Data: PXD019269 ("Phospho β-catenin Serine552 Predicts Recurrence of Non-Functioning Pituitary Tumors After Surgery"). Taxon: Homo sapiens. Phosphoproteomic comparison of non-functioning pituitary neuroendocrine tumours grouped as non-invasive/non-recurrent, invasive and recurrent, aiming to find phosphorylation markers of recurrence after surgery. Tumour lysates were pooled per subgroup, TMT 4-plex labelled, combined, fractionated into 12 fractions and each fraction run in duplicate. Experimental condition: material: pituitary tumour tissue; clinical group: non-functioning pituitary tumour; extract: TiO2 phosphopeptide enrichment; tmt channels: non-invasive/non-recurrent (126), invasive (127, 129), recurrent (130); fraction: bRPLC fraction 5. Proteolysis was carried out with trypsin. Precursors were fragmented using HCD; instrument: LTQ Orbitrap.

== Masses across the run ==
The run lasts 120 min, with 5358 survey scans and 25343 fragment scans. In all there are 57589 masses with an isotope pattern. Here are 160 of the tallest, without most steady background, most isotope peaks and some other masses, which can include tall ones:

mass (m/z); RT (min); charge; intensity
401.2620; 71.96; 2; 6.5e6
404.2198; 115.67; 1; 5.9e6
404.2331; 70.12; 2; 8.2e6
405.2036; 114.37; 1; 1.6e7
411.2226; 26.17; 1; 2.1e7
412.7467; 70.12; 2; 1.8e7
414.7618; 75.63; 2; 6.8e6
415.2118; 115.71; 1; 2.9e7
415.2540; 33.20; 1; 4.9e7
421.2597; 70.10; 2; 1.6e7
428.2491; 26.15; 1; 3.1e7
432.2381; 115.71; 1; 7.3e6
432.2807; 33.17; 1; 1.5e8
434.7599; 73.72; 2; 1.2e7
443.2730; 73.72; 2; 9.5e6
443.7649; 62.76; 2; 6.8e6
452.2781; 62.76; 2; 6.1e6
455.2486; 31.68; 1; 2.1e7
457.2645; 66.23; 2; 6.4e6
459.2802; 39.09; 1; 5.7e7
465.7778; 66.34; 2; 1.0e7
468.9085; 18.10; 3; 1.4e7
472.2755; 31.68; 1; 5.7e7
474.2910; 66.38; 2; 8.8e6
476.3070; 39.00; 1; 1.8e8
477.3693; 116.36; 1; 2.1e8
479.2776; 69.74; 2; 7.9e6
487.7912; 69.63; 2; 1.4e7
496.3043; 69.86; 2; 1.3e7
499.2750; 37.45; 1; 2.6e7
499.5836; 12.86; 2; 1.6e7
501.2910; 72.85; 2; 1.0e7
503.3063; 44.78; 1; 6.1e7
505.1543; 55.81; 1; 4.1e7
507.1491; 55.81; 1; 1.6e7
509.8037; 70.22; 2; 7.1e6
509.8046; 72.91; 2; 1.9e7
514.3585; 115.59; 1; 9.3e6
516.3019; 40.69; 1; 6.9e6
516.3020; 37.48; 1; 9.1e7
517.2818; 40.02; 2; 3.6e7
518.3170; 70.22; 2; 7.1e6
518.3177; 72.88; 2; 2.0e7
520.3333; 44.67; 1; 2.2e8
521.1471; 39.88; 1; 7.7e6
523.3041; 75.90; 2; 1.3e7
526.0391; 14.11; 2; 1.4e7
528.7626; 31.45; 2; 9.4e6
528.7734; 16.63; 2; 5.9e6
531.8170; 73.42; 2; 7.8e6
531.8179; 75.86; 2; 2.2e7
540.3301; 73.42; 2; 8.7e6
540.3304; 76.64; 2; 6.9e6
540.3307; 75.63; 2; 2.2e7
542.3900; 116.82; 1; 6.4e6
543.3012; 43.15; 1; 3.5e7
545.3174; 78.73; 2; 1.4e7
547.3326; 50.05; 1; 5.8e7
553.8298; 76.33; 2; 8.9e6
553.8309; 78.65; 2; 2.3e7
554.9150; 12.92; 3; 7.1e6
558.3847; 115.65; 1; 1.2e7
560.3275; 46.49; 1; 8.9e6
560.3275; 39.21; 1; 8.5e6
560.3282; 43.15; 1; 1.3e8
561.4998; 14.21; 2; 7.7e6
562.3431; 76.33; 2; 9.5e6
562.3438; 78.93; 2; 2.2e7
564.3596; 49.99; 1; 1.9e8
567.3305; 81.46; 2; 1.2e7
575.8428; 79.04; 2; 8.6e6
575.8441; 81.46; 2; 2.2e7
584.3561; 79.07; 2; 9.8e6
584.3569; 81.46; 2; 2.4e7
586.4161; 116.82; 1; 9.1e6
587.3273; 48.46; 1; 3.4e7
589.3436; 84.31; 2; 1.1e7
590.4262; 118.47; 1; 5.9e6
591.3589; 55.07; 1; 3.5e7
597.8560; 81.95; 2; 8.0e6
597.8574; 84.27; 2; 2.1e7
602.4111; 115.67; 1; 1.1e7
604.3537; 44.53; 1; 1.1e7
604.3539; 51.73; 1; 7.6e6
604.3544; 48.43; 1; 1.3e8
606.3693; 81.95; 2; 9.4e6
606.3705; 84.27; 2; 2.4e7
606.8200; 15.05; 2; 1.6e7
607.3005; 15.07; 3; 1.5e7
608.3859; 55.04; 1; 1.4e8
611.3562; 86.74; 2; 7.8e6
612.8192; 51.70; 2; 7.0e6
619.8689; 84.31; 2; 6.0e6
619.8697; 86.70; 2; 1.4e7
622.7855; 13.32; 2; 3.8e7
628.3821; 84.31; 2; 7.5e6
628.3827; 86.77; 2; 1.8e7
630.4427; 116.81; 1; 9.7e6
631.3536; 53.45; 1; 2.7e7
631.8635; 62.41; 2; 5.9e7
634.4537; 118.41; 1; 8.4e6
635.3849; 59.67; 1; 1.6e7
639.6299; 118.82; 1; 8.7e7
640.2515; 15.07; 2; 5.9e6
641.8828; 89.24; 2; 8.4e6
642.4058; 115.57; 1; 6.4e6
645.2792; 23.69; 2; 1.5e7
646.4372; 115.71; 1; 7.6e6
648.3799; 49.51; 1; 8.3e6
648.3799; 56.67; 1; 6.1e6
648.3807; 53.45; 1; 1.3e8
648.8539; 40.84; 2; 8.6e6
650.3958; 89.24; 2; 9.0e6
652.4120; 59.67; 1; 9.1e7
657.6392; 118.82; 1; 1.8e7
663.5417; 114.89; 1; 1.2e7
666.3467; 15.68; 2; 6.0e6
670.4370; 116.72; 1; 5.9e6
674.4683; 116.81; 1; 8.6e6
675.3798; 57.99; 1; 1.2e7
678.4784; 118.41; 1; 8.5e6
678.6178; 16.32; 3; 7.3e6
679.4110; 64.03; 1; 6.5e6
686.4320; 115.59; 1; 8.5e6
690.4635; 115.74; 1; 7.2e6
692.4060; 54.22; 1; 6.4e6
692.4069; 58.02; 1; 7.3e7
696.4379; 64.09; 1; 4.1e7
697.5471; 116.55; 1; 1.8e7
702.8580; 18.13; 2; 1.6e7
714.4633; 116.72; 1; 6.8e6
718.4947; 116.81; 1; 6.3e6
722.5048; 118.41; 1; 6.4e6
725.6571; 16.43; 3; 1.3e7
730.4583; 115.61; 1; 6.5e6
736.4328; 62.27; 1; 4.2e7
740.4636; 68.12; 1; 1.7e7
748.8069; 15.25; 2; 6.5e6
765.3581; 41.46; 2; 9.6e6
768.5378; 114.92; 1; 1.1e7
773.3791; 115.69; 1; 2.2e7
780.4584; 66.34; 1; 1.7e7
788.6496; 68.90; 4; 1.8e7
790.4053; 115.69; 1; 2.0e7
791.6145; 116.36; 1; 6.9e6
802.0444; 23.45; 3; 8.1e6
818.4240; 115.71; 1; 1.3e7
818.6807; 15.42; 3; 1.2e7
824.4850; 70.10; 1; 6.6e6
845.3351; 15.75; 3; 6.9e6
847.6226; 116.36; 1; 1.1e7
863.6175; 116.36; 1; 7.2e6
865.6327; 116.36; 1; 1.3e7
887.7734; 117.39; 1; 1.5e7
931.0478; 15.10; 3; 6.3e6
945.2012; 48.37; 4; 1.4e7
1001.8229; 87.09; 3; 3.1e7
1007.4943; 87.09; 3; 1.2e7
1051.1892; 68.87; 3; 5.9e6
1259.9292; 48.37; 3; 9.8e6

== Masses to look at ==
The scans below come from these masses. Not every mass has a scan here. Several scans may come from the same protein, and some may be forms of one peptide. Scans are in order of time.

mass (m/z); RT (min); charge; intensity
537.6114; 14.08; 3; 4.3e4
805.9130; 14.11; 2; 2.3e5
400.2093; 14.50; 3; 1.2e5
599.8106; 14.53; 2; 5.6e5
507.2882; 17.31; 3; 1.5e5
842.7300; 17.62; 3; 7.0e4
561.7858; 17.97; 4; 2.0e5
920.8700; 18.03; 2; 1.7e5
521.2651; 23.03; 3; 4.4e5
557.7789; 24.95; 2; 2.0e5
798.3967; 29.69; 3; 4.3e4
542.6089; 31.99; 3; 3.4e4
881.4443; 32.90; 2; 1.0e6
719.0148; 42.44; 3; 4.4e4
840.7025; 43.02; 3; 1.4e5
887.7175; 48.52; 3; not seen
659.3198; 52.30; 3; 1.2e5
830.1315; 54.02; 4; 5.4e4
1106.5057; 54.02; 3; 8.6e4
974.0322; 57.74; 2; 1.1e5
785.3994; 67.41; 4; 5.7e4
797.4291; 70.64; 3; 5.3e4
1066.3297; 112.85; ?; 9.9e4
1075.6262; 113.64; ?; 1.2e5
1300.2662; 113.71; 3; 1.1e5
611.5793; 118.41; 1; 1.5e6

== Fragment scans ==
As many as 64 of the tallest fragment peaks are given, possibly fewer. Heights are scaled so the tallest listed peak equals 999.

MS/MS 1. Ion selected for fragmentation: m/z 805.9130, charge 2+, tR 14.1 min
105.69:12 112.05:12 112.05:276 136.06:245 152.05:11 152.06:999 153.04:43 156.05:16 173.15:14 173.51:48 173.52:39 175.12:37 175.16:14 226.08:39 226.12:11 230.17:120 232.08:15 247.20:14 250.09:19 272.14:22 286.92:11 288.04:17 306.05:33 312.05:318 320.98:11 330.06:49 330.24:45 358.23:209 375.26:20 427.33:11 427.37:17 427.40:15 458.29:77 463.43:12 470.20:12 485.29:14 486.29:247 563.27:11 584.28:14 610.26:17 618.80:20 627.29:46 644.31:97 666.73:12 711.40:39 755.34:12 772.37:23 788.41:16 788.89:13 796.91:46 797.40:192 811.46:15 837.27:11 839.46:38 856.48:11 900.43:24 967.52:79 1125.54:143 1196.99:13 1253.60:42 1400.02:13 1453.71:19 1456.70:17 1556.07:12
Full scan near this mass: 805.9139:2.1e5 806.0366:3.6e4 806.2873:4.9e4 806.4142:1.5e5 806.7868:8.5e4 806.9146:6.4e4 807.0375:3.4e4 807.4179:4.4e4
Ions assigned:
175.12 → y1 +R
644.31 → y6
772.37 → y7 +Q
900.43 → y8 +Q
1125.54 → y10 +PQ
563.27 → y10(2+)
1253.60 → y11 +Q
358.23 → b1 +(tmt)-Q
486.29 → b2 +Q
711.40 → b4 +PQ
839.46 → b5 +Q
967.52 → b6 +Q
272.14 → y2-NH3
627.29 → y6-NH3
755.34 → y7-NH3
330.24 → a1
458.29 → a2
811.46 → a5
796.91 → parent-H2O(2+)
797.40 → parent-NH3(2+)
470.20 → int. PSGNN
230.17 → cleaved tag
Possible sequences:
- (tmt)-QQPQQQPSGNNR: 0.99
Source protein: Nucleoporin NUP42 (NUP42, O15504)

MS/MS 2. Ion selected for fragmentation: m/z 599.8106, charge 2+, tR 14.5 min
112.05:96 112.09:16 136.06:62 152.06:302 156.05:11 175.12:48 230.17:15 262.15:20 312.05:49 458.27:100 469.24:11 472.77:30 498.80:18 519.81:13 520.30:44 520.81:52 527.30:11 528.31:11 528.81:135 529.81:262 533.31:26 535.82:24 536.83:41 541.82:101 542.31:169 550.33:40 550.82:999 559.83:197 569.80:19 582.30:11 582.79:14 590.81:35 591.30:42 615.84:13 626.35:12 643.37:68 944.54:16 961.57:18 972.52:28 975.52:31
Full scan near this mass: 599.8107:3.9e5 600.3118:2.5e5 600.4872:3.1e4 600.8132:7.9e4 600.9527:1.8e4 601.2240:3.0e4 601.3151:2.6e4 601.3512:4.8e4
Ions assigned:
175.12 → y1 +R
262.15 → y2 +S
458.27 → y4 +PV
469.24 → b6(2+)
527.30 → y5-H3PO4
643.37 → b4-H3PO4
550.82 → parent-H3PO4(2+)
590.81 → parent-H2O(2+)
591.30 → parent-NH3(2+)
112.09 → R-NH3 immonium
230.17 → cleaved tag
Possible sequences:
- (tmt)-SRTS(ph)PVSR: 0.85
- (tmt)-S(ph)RTSPVSR: 0.10
Source protein: Serine/arginine repetitive matrix protein 2 (SRRM2, Q9UQ35)

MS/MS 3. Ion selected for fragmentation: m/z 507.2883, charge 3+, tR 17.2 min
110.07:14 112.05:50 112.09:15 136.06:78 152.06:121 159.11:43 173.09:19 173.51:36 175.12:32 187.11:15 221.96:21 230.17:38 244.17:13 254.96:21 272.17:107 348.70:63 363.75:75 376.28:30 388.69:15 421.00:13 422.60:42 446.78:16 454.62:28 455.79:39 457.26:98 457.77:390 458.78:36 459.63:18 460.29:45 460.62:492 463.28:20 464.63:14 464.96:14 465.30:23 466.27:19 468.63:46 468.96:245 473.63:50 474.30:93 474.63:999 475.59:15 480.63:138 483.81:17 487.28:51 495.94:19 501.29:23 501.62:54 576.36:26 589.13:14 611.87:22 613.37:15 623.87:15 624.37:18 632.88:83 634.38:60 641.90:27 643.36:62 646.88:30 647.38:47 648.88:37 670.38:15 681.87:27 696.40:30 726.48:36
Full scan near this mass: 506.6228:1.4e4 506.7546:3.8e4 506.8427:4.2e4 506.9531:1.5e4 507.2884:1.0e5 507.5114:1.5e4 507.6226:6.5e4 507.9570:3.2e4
Ions assigned:
175.12 → y1 +R
272.17 → y2 +P
726.48 → y4 +PK(tmt)
363.75 → y4(2+)
446.78 → y6-H3PO4(2+)
696.40 → b5-H3PO4
348.70 → b5-H3PO4(2+)
388.69 → b5-H2O(2+)
474.63 → parent-H3PO4(3+)
501.29 → parent-H2O(3+)
501.62 → parent-NH3(3+)
112.09 → R-NH3 immonium
230.17 → cleaved tag
Possible sequences:
- (tmt)-GRSPS(ph)PK(tmt)PR: 0.65
- (tmt)-GRS(ph)PSPK(tmt)PR: 0.30
Source protein: Serine/arginine repetitive matrix protein 2 (SRRM2, Q9UQ35)

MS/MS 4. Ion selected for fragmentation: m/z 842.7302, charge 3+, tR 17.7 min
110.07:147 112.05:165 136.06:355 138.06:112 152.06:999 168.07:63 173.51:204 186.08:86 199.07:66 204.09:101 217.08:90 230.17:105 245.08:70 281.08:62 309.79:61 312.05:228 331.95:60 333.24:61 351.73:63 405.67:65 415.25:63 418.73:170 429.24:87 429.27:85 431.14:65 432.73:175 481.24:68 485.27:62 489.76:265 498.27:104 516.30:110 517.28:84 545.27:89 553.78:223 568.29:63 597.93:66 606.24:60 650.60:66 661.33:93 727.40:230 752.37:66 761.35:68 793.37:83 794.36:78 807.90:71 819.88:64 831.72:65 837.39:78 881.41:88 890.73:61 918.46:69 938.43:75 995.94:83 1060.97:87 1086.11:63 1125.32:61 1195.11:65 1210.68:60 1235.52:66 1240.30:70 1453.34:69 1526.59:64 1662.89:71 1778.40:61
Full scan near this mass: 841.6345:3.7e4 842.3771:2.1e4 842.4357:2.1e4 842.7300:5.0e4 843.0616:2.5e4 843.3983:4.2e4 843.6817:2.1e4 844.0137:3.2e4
Ions assigned:
517.28 → y5
661.33 → y7 +GS
918.46 → y10 +GSL
415.25 → b2 +(tmt)-GQ
516.30 → b3 +T
727.40 → b5 +PN
432.73 → b6(2+) +H
489.76 → b7(2+) +N
553.78 → b8(2+) +Q
761.35 → b12(2+)
481.24 → b7-NH3(2+)
545.27 → b8-NH3(2+)
110.07 → H immonium
230.17 → cleaved tag
Possible sequences:
- (tmt)-GQTPNHNQQDGDSGSLGSPSASR: 0.90
Source protein: Sphingomyelin phosphodiesterase 3 (SMPD3, Q9NY59)

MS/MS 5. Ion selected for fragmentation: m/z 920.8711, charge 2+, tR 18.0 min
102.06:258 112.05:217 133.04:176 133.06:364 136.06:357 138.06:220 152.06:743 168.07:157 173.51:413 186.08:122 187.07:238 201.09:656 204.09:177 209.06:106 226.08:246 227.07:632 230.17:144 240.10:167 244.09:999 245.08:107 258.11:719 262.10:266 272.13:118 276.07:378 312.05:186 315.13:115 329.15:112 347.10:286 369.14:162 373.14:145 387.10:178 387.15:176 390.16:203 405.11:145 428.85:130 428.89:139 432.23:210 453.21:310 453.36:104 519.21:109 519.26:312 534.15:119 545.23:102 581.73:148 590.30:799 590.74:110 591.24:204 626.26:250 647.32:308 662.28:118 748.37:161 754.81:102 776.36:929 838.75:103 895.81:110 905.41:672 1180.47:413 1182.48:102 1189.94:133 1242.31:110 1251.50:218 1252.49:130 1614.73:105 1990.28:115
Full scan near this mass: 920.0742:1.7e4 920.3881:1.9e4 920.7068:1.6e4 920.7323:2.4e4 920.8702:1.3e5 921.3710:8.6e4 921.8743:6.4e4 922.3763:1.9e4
Ions assigned:
133.06 → y1 +N
262.10 → y2 +E
390.16 → y4 +GA
519.21 → y5 +E
432.23 → b2 +(tmt)-SD
519.26 → b3 +S
590.30 → b4 +A
647.32 → b5 +G
776.36 → b6 +E
905.41 → b7 +E
1180.47 → b9 +C(cam)D
1251.50 → b10 +A
244.09 → y2-H2O
245.08 → y2-NH3
315.13 → y3-H2O
373.14 → y4-NH3
748.37 → a6
240.10 → int. AGE-H2O
258.11 → int. AGE
272.13 → int. AAE
329.15 → int. AAEG
347.10 → int. C(cam)DA
387.10 → int. EC(cam)D-H2O
387.15 → int. AGEE
405.11 → int. EC(cam)D
534.15 → int. EEC(cam)D
102.06 → E immonium
133.04 → C(cam) immonium
230.17 → cleaved tag
Possible sequences:
- (tmt)-SDSAGEEC(cam)DAAEGAEN: 0.99
Source protein: 14-3-3 protein theta (YWHAQ, P27348)

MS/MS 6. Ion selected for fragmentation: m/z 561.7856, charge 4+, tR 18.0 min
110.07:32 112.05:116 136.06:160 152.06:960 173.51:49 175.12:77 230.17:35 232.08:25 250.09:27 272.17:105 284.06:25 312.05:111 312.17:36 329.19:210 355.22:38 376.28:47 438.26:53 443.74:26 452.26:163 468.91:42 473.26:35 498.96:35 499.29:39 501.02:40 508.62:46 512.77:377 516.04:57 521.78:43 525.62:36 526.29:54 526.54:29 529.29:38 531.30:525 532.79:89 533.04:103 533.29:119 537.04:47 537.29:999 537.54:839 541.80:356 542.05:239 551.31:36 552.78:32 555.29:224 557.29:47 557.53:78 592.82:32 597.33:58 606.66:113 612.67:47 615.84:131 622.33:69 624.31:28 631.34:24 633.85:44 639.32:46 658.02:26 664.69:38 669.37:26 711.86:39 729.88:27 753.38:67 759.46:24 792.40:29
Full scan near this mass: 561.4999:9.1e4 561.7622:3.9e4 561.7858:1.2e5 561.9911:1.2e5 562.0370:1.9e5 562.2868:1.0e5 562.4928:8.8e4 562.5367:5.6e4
Ions assigned:
175.12 → y1 +R
329.19 → y3 +PG
555.29 → y5 +PE
355.22 → b4(2+)
452.26 → b6(2+) +GH
551.31 → b8(2+) +PT
639.32 → b15(3+)
312.17 → y3-NH3
624.31 → y6-H3PO4
792.40 → y8-H3PO4
622.33 → y12-H3PO4(2+)
443.74 → b6-NH3(2+)
669.37 → b10-NH3(2+)
537.29 → parent-H3PO4(4+)
557.29 → parent-H2O(4+)
557.53 → parent-NH3(4+)
110.07 → H immonium
230.17 → cleaved tag
537.54 → parent-H3PO4(4+)+i
Possible sequences:
- (tmt)-RPPEGHPTPRPAS(ph)PEPGR: 0.85
Source protein: Caskin-1 (CASKIN1, Q8WXD9)

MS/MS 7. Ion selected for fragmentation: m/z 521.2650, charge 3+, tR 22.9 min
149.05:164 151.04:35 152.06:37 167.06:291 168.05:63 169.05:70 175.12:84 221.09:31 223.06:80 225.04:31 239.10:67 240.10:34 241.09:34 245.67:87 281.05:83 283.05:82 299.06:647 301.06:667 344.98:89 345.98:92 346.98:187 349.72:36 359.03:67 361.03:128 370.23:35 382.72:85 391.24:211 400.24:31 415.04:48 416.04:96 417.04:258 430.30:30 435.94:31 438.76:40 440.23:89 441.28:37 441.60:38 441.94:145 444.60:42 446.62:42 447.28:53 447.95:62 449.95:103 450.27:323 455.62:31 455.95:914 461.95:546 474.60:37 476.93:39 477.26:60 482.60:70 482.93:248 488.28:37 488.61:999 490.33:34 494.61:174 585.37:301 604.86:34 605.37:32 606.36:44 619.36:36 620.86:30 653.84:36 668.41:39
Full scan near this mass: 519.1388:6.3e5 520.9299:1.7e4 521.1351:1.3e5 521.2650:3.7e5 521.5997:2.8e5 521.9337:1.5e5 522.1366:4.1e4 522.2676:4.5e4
Ions assigned:
175.12 → y1 +R
585.37 → y5
668.41 → y6-H3PO4
349.72 → b4-H3PO4(2+)
440.23 → b5-H3PO4(2+)
488.61 → parent-H3PO4(3+)
Possible sequences:
- (tmt)-S(ph)RSRT(ph)PLISR: 0.50
- (tmt)-SRS(ph)RT(ph)PLISR: 0.35
Source protein: Serine/arginine repetitive matrix protein 2 (SRRM2, Q9UQ35)

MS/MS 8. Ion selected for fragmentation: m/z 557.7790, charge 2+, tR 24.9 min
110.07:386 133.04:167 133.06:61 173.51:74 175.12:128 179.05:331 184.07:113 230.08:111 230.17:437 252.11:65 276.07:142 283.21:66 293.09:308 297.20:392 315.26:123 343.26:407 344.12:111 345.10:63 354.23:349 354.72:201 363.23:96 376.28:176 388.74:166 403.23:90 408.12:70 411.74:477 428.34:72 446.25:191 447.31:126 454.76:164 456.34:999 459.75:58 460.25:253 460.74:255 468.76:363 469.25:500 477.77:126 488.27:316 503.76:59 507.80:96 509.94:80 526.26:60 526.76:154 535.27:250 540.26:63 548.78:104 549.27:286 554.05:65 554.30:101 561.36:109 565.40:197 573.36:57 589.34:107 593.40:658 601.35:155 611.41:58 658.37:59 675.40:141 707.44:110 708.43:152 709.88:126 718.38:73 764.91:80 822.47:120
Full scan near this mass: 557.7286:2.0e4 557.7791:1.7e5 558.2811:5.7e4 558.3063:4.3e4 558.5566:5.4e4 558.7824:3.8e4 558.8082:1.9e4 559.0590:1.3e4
Ions assigned:
179.05 → y1 +C(cam)
293.09 → y2 +N
408.12 → y3 +N(deam)
343.26 → b1 +(tmt)-I
456.34 → b2 +I
593.40 → b3 +H
707.44 → b4 +N
354.23 → b4(2+)
822.47 → b5 +N(deam)
411.74 → b5(2+)
468.76 → b6(2+) +N
276.07 → y2-NH3
403.23 → b5-NH3(2+)
459.75 → b6-H2O(2+)
460.25 → b6-NH3(2+)
315.26 → a1
428.34 → a2
565.40 → a3
548.78 → parent-H2O(2+)
549.27 → parent-NH3(2+)
230.08 → int. NN(deam)
252.11 → int. HN
344.12 → int. NN(deam)N
110.07 → H immonium
133.04 → C(cam) immonium
230.17 → cleaved tag
Possible sequences:
- (tmt)-IIHNN(deam)NC(cam): 0.75
- (tmt)-IIHN(deam)NNC(cam): 0.25
Source protein: Prolactin (PRL, P01236)

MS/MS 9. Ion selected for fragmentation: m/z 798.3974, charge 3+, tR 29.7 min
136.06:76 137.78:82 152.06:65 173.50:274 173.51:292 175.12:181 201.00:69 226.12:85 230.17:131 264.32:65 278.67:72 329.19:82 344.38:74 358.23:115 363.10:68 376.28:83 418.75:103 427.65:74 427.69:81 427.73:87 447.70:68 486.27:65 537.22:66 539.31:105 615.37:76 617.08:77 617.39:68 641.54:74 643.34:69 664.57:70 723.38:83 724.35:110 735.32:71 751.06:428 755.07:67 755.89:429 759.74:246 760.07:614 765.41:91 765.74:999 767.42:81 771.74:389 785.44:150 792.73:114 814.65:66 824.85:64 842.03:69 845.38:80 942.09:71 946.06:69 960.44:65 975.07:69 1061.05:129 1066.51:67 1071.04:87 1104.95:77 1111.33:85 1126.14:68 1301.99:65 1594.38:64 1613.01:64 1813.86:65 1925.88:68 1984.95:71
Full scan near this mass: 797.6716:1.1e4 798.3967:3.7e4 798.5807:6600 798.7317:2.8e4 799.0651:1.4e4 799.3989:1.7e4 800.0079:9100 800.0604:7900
Ions assigned:
175.12 → y1 +R
278.67 → y4(2+) +PQR
329.19 → y5(2+) +T
486.27 → y8(2+) +QSV
643.34 → y11(2+) +ANE
755.89 → y13(2+) +PQ
358.23 → b1 +(tmt)-Q
615.37 → b4 +GSI
539.31 → y4-NH3
785.44 → b6-H3PO4
1061.05 → b18-H3PO4(2+)
765.74 → parent-H3PO4(3+)
792.73 → parent-NH3(3+)
230.17 → cleaved tag
Possible sequences:
- (tmt)-QGSITS(ph)PQANEQSVTPQRR: 0.70
- (tmt)-QGSIT(ph)SPQANEQSVTPQRR: 0.15
Source protein: Serine/arginine repetitive matrix protein 2 (SRRM2, Q9UQ35)

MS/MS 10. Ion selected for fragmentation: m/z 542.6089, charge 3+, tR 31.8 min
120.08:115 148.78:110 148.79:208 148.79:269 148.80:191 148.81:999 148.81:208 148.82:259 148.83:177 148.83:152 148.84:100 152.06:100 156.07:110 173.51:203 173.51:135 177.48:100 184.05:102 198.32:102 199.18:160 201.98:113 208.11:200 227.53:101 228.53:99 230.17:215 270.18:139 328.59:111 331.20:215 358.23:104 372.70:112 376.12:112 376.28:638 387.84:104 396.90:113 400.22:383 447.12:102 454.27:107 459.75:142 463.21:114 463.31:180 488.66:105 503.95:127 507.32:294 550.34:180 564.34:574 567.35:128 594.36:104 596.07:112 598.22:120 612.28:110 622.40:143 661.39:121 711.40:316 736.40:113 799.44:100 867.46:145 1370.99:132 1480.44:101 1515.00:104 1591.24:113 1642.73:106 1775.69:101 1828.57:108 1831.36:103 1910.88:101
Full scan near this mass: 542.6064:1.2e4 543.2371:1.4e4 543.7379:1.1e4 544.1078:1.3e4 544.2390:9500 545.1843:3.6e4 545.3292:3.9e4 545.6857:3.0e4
Ions assigned:
376.28 → y1 +K(tmt)
507.32 → y2 +M
564.34 → y3 +G
661.39 → y4 +P
331.20 → y4(2+)
454.27 → b2 +(tmt)-HS
567.35 → b3 +L
711.40 → b5 +SG
867.46 → b7-H3PO4
230.17 → cleaved tag
Possible sequences:
- (tmt)-HSLSGSS(ph)PGMK(tmt): 0.65
- (tmt)-HSLSGS(ph)SPGMK(tmt): 0.30
Source protein: Serine/arginine repetitive matrix protein 2 (SRRM2, Q9UQ35)

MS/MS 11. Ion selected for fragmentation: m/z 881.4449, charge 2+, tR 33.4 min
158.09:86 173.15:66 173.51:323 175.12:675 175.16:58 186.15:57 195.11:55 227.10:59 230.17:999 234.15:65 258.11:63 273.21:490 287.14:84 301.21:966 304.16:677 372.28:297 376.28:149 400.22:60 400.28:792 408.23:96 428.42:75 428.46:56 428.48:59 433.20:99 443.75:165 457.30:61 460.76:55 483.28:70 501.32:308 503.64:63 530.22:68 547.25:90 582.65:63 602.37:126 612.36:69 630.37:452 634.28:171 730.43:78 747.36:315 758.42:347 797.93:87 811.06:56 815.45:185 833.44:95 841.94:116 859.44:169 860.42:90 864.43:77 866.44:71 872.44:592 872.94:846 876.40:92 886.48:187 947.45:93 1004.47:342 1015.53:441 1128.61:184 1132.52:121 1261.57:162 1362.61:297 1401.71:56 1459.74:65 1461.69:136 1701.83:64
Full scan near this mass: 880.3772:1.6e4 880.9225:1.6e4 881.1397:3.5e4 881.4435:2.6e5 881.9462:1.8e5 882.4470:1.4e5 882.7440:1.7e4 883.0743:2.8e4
Ions assigned:
175.12 → y1 +R
304.16 → y2 +E
433.20 → y3 +E
547.25 → y4 +N
634.28 → y5 +S
747.36 → y6 +L
876.40 → y7 +E
947.45 → y8 +A
1004.47 → y9 +G
1132.52 → y10 +Q
1261.57 → y11 +E
1362.61 → y12 +T
1461.69 → y13 +V
301.21 → b1 +(tmt)-A
400.28 → b2 +V
501.32 → b3 +T
630.37 → b4 +E
758.42 → b5 +Q
815.45 → b6 +G
886.48 → b7 +A
1015.53 → b8 +E
1128.61 → b9 +L
158.09 → y1-NH3
287.14 → y2-NH3
530.22 → y4-NH3
612.36 → b4-H2O
273.21 → a1
372.28 → a2
602.37 → a4
730.43 → a5
872.44 → parent-H2O(2+)
872.94 → parent-NH3(2+)
258.11 → int. EQ
230.17 → cleaved tag
Possible sequences:
- (tmt)-AVTEQGAELSNEER: 0.99
Source protein: 14-3-3 protein theta (YWHAQ, P27348)

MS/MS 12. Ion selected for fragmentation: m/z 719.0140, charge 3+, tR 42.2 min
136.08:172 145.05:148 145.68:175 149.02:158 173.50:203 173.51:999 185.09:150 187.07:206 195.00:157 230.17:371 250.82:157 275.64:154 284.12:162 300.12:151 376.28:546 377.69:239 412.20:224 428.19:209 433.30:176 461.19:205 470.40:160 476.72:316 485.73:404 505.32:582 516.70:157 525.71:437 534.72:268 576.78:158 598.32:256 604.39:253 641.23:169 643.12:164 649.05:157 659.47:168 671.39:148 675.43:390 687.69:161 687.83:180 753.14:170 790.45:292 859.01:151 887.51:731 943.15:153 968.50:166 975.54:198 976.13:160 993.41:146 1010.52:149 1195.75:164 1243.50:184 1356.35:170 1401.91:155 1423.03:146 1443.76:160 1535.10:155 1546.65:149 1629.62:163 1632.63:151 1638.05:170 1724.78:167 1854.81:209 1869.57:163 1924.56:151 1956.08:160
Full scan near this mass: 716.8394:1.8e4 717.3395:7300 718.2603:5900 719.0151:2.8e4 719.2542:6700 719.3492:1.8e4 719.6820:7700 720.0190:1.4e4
Ions assigned:
376.28 → y1 +K(tmt)
505.32 → y2 +E
604.39 → y3 +V
675.43 → y4 +A
790.45 → y5 +D
887.51 → y6 +P
598.32 → b4
534.72 → b8(2+)
377.69 → b6-H3PO4(2+)
461.19 → b7-H2O(2+)
485.73 → b8-H3PO4(2+)
525.71 → b8-H2O(2+)
284.12 → int. PDA
300.12 → int. SPD
230.17 → cleaved tag
Possible sequences:
- (tmt)-SSGHS(ph)SSELSPDAVEK(tmt): 0.70
- (tmt)-SSGHSS(ph)SELSPDAVEK(tmt): 0.25
Source protein: Serine/arginine repetitive matrix protein 2 (SRRM2, Q9UQ35)

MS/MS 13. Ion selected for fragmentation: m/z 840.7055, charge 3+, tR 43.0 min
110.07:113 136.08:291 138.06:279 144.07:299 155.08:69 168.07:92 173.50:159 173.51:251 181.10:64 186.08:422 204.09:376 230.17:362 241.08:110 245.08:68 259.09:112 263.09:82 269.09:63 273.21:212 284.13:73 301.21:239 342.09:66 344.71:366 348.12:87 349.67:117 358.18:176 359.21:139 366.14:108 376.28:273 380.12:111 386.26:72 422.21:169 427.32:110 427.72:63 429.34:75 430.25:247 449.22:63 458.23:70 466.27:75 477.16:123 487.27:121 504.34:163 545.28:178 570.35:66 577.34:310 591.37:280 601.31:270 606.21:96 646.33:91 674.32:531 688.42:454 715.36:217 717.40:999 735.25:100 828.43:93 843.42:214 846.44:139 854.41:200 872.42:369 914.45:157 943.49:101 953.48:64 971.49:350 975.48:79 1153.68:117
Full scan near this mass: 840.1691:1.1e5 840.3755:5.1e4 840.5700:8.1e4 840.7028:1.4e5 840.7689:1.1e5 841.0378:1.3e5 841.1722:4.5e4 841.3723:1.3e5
Ions assigned:
263.09 → y2 +DE
717.40 → y4 +PK(tmt)
359.21 → y4(2+)
846.44 → y5 +E
975.48 → y6 +E
545.28 → b3 +(tmt)-EGE
674.32 → b4 +E
872.42 → b6 +PT
971.49 → b7 +V
245.08 → y2-H2O
828.43 → y5-H2O
854.41 → b6-H2O
953.48 → b7-H2O
646.33 → a4
943.49 → a7
570.35 → int. PK(tmt)D
136.08 → Y immonium
230.17 → cleaved tag
Possible sequences:
- (tmt)-EGEEPTVY(ph)SDEEEPK(tmt)DE: 0.55
- (tmt)-EGEEPTVYS(ph)DEEEPK(tmt)DE: 0.40
Source protein: Membrane-associated progesterone receptor component 1 (PGRMC1, O00264)

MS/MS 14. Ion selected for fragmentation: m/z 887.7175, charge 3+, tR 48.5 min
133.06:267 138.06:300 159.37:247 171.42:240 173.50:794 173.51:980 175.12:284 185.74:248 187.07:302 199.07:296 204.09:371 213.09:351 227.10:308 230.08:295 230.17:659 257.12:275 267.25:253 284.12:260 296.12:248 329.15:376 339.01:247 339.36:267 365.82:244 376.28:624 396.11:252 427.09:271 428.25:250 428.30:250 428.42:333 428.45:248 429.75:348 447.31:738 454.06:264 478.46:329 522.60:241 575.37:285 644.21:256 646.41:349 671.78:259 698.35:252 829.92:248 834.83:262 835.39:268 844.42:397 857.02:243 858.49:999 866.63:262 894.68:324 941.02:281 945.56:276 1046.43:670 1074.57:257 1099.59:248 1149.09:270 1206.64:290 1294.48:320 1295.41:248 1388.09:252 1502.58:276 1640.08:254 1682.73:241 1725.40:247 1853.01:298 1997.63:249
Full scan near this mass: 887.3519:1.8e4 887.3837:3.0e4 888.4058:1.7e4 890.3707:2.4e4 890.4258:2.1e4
Ions assigned:
376.28 → y1 +K(tmt)
447.31 → y2 +A
575.37 → y3 +Q
646.41 → y4 +A
858.49 → y6 +PD
429.75 → y6(2+)
1074.57 → y8 +TD
1046.43 → b7-H3PO4
284.12 → int. PDA
230.17 → cleaved tag
Possible sequences:
- (tmt)-TWDDDS(ph)DPESETDPDAQAK(tmt) isolated at M+1: 0.60
- (tmt)-T(ph)WDDDSDPESETDPDAQAK(tmt) isolated at M+1: 0.30
Source protein: F-box/WD repeat-containing protein 9 (FBXW9, Q5XUX1)

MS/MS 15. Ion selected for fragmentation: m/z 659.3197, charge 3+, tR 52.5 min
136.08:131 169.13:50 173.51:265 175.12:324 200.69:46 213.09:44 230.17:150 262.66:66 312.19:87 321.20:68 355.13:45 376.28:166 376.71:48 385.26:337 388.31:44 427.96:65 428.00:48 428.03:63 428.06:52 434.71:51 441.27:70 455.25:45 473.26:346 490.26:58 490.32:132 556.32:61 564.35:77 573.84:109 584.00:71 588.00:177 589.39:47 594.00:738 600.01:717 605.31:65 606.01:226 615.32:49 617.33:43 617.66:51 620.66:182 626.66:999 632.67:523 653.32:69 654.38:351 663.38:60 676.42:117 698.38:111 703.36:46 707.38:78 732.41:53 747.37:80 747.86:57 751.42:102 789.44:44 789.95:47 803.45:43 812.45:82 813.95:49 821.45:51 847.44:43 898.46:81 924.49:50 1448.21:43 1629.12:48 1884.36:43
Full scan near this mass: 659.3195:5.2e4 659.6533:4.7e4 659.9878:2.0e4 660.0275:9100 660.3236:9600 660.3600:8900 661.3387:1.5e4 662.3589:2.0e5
Ions assigned:
175.12 → y1 +R
385.26 → y3 +PI
490.26 → y8(2+)
605.31 → y10(2+) +TE
703.36 → y12(2+) +PV
441.27 → y8-H3PO4(2+)
556.32 → y10-H3PO4(2+)
654.38 → y12-H3PO4(2+)
473.26 → b3-H3PO4
747.37 → b12-H3PO4(2+)
626.66 → parent-H3PO4(3+)
653.32 → parent-H2O(3+)
230.17 → cleaved tag
Possible sequences:
- (tmt)-SSS(ph)PVTELASRS(ph)PIR: 0.60
- (tmt)-SSS(ph)PVTELAS(ph)RSPIR: 0.10
- (tmt)-S(ph)SSPVTELASRS(ph)PIR: 0.10
- (tmt)-SS(ph)SPVTELASRS(ph)PIR: 0.05
Source protein: Serine/arginine repetitive matrix protein 2 (SRRM2, Q9UQ35)

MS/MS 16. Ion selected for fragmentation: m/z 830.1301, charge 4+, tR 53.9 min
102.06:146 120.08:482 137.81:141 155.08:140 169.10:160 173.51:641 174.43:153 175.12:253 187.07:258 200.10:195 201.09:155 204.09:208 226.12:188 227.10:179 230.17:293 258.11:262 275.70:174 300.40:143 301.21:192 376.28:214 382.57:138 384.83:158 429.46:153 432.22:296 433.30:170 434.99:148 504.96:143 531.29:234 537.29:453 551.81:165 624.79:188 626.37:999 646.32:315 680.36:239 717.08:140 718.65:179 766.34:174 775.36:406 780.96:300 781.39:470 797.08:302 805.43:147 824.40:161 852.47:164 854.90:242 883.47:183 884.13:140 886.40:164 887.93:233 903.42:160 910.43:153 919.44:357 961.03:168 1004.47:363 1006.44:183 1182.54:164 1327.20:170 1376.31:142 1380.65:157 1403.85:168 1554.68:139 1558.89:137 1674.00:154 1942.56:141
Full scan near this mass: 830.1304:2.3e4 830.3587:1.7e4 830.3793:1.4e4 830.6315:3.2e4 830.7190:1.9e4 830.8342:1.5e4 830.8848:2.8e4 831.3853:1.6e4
Ions assigned:
175.12 → y1 +R
432.22 → y3 +QE
531.29 → y4 +V
646.32 → y5 +D
775.36 → y6 +E
903.42 → y7 +Q
1004.47 → y8 +T
1006.44 → y25(3+)
301.21 → b1 +(tmt)-A
626.37 → b4 +PLD
852.47 → b6 +PE
551.81 → b8(2+) +LH
680.36 → b10(2+) +QE
781.39 → b12(2+) +SD
854.90 → b13(2+) +M(ox)
919.44 → b14(2+) +E
886.40 → y7-NH3
910.43 → b14-H2O(2+)
227.10 → int. PE
258.11 → int. QE
102.06 → E immonium
120.08 → F immonium
230.17 → cleaved tag
Possible sequences:
- (tmt)-APLDPELHQESDM(ox)EFNNTTQEDVQER: 0.99
Source protein: Golgin subfamily B member 1 (GOLGB1, Q14789)

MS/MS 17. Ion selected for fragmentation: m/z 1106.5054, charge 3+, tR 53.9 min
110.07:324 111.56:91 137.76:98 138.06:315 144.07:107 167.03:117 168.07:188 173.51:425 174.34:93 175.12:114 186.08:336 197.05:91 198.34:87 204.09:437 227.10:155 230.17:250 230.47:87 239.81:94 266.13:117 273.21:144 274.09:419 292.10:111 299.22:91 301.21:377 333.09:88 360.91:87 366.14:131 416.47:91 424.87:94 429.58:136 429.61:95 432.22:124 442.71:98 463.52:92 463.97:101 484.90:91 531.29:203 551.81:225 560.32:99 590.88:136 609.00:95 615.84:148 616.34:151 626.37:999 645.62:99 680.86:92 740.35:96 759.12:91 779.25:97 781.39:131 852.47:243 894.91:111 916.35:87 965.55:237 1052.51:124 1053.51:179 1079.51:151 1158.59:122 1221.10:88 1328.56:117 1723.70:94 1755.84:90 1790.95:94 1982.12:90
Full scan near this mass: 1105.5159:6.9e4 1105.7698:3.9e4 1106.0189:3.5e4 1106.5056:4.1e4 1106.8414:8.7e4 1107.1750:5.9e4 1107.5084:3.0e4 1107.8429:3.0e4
Same neutral mass as scan 16, at another charge and at about the same time. The peaks in common include scan 16's b1, b4, b6, b8(2+), b12(2+), y1, y3 and y4.
Ions assigned:
175.12 → y1 +R
432.22 → y3 +QE
531.29 → y4 +V
301.21 → b1 +(tmt)-A
626.37 → b4 +PLD
852.47 → b6 +PE
965.55 → b7 +L
551.81 → b8(2+) +H
615.84 → b9(2+) +Q
781.39 → b12(2+) +ESD
273.21 → a1
110.07 → H immonium
230.17 → cleaved tag
616.34 → b9(2+)+i
Possible sequences:
- (tmt)-APLDPELHQESDM(ox)EFNNTTQEDVQER: 0.90
Source protein: Golgin subfamily B member 1 (GOLGB1, Q14789)

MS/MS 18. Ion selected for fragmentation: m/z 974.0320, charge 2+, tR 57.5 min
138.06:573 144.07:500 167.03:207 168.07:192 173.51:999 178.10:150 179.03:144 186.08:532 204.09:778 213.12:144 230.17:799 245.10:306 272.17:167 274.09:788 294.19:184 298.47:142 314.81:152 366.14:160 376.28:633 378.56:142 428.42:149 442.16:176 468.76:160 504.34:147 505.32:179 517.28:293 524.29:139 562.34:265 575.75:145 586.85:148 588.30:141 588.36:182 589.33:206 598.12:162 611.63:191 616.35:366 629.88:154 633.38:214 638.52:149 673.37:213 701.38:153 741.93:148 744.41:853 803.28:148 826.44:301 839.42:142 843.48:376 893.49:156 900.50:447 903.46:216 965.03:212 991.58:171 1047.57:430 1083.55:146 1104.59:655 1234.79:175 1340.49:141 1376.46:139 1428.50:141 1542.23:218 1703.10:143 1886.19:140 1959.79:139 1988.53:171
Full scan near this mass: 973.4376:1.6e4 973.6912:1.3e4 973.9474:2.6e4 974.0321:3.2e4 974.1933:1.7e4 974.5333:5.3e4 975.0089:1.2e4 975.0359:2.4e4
Ions assigned:
376.28 → y1 +K(tmt)
505.32 → y2 +E
562.34 → y3 +G
633.38 → y4 +A
1047.57 → y8
524.29 → y8(2+)
1104.59 → y9 +G
517.28 → b3 +(tmt)-TGE
616.35 → b4 +V
673.37 → b5 +G
744.41 → b6 +A
843.48 → b7 +V
900.50 → b8 +G
588.36 → a4
965.03 → parent-H2O(2+)
230.17 → cleaved tag
Possible sequences:
- (tmt)-TGEVGAVGPP(ox)GFAGEK(tmt): 0.70
Source protein: Collagen alpha-2(I) chain (COL1A2, P08123), if the peptide is right

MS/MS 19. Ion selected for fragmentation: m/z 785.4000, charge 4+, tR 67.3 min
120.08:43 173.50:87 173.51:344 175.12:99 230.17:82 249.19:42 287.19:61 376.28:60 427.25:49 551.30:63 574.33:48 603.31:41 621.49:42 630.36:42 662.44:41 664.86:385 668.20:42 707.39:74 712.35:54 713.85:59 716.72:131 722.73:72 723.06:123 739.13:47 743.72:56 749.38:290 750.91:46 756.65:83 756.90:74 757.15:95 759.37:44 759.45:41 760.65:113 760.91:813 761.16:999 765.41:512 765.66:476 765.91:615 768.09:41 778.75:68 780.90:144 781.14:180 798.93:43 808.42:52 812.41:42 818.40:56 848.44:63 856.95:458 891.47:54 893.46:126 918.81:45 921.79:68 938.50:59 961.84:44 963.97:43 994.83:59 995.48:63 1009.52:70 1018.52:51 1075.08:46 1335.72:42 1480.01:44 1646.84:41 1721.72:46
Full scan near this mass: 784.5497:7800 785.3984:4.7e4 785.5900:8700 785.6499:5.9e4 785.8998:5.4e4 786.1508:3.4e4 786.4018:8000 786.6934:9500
Ions assigned:
175.12 → y1 +R
574.33 → y6
551.30 → y10(2+)
808.42 → y15(2+)
856.95 → y16(2+) +P
749.38 → y20(3+)
287.19 → b1 +(tmt)-G
707.39 → b5
893.46 → b7 +AD
630.36 → b10(2+) +LPR
713.85 → b11(2+) +S(ph)
848.44 → y16-NH3(2+)
891.47 → y17-H3PO4(2+)
664.86 → b11-H3PO4(2+)
798.93 → b14-H3PO4(2+)
760.91 → parent-H3PO4(4+)
780.90 → parent-H2O(4+)
781.14 → parent-NH3(4+)
230.17 → cleaved tag
761.16 → parent-H3PO4(4+)+i
Possible sequences:
- (tmt)-GPPPEADLPRS(ph)PGNLTEREELAGSLAR: 0.90
Source protein: Sharpin (SHARPIN, Q9H0F6)

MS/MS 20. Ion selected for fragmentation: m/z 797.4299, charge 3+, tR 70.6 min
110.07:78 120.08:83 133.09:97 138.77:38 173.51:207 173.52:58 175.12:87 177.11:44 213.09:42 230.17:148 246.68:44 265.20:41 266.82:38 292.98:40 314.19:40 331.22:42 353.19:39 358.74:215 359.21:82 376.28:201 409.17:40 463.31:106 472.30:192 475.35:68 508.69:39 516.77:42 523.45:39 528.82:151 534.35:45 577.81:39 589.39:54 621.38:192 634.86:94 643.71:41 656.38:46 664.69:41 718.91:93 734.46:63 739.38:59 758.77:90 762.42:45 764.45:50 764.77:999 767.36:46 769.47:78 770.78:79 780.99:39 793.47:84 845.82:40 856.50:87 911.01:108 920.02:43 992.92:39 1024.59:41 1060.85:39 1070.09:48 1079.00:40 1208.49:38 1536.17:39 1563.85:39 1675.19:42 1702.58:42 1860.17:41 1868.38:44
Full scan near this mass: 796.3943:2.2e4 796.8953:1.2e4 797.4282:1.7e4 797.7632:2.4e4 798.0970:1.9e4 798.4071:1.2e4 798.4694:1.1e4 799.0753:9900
Ions assigned:
175.12 → y1 +R
358.74 → y4(2+) +PSK(tmt)
577.81 → y8(2+)
359.21 → b1 +(tmt)-E
472.30 → b2 +L
656.38 → b4 +PS
769.47 → b5 +L
856.50 → b6 +S
1024.59 → b8 +PA
528.82 → y8-H3PO4(2+)
634.86 → y10-H3PO4(2+)
718.91 → y12-H3PO4(2+)
762.42 → y13-H3PO4(2+)
911.01 → y16-H3PO4(2+)
331.22 → a1
764.77 → parent-H3PO4(3+)
213.09 → int. PD
353.19 → int. SPAP
230.17 → cleaved tag
Possible sequences:
- (tmt)-ELPSLSPAPDTGLS(ph)PSK(tmt)R: 0.85
- (tmt)-ELPSLSPAPDT(ph)GLSPSK(tmt)R: 0.10
Source protein: Phosphatidylinositol 4-kinase beta (PI4KB, Q9UBF8)

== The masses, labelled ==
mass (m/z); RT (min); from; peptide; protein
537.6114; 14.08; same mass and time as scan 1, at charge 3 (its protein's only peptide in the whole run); (tmt)-QQPQQQPSGNNR; NUP42 (rests on one peptide)
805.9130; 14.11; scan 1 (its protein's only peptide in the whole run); (tmt)-QQPQQQPSGNNR; NUP42 (rests on one peptide)
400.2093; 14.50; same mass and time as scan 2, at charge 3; (tmt)-SRTS(ph)PVSR (site uncertain); SRRM2
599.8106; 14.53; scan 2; (tmt)-SRTS(ph)PVSR (site uncertain); SRRM2
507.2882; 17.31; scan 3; (tmt)-GRSPS(ph)PK(tmt)PR (site uncertain); SRRM2
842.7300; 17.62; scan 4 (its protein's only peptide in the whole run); (tmt)-GQTPNHNQQDGDSGSLGSPSASR; SMPD3 (rests on one peptide)
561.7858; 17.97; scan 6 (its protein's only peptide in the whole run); (tmt)-RPPEGHPTPRPAS(ph)PEPGR; CASKIN1 (rests on one peptide)
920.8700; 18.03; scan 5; (tmt)-SDSAGEEC(cam)DAAEGAEN; YWHAQ
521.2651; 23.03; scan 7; (tmt)-S(ph)RSRT(ph)PLISR (site uncertain); SRRM2
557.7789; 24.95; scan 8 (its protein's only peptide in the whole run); (tmt)-IIHNN(deam)NC(cam) (site uncertain); PRL (rests on one peptide)
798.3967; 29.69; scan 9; (tmt)-QGSITS(ph)PQANEQSVTPQRR (site uncertain); SRRM2
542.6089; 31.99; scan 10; (tmt)-HSLSGSS(ph)PGMK(tmt) (site uncertain); SRRM2
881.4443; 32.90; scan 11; (tmt)-AVTEQGAELSNEER; YWHAQ
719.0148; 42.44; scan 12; (tmt)-SSGHS(ph)SSELSPDAVEK(tmt) (site uncertain); SRRM2
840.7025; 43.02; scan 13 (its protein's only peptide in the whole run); (tmt)-EGEEPTVY(ph)SDEEEPK(tmt)DE (site uncertain); PGRMC1 (rests on one peptide)
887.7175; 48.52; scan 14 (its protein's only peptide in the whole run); (tmt)-TWDDDS(ph)DPESETDPDAQAK(tmt) isolated at M+1 (site uncertain); FBXW9 (rests on one peptide)
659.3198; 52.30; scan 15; (tmt)-SSS(ph)PVTELASRS(ph)PIR (site uncertain); SRRM2
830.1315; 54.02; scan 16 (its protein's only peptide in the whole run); (tmt)-APLDPELHQESDM(ox)EFNNTTQEDVQER; GOLGB1 (rests on one peptide)
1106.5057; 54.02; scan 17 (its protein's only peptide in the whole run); (tmt)-APLDPELHQESDM(ox)EFNNTTQEDVQER; GOLGB1 (rests on one peptide)
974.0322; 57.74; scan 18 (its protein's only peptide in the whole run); (tmt)-TGEVGAVGPP(ox)GFAGEK(tmt) (uncertain); COL1A2, if the peptide is right (rests on one peptide)
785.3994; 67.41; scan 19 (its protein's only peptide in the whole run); (tmt)-GPPPEADLPRS(ph)PGNLTEREELAGSLAR; SHARPIN (rests on one peptide)
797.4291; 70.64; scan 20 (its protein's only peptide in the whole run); (tmt)-ELPSLSPAPDTGLS(ph)PSK(tmt)R (site uncertain); PI4KB (rests on one peptide)
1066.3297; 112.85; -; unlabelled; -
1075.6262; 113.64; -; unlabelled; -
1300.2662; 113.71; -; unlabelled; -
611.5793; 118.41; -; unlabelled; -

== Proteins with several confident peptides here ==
- Scans 2, 3, 7, 9, 10, 12 and 15: 7 peptides of Serine/arginine repetitive matrix protein 2 (SRRM2, Q9UQ35). These scans cover residues 852-870, 1101-1115, 1378-1393, 1457-1467, 1760-1768, 1876-1885 and 1890-1897 of its 2752 residues.
- Scans 5 and 11: 2 peptides of 14-3-3 protein theta (YWHAQ, P27348). These scans cover residues 28-41 and 230-245 of its 245 residues.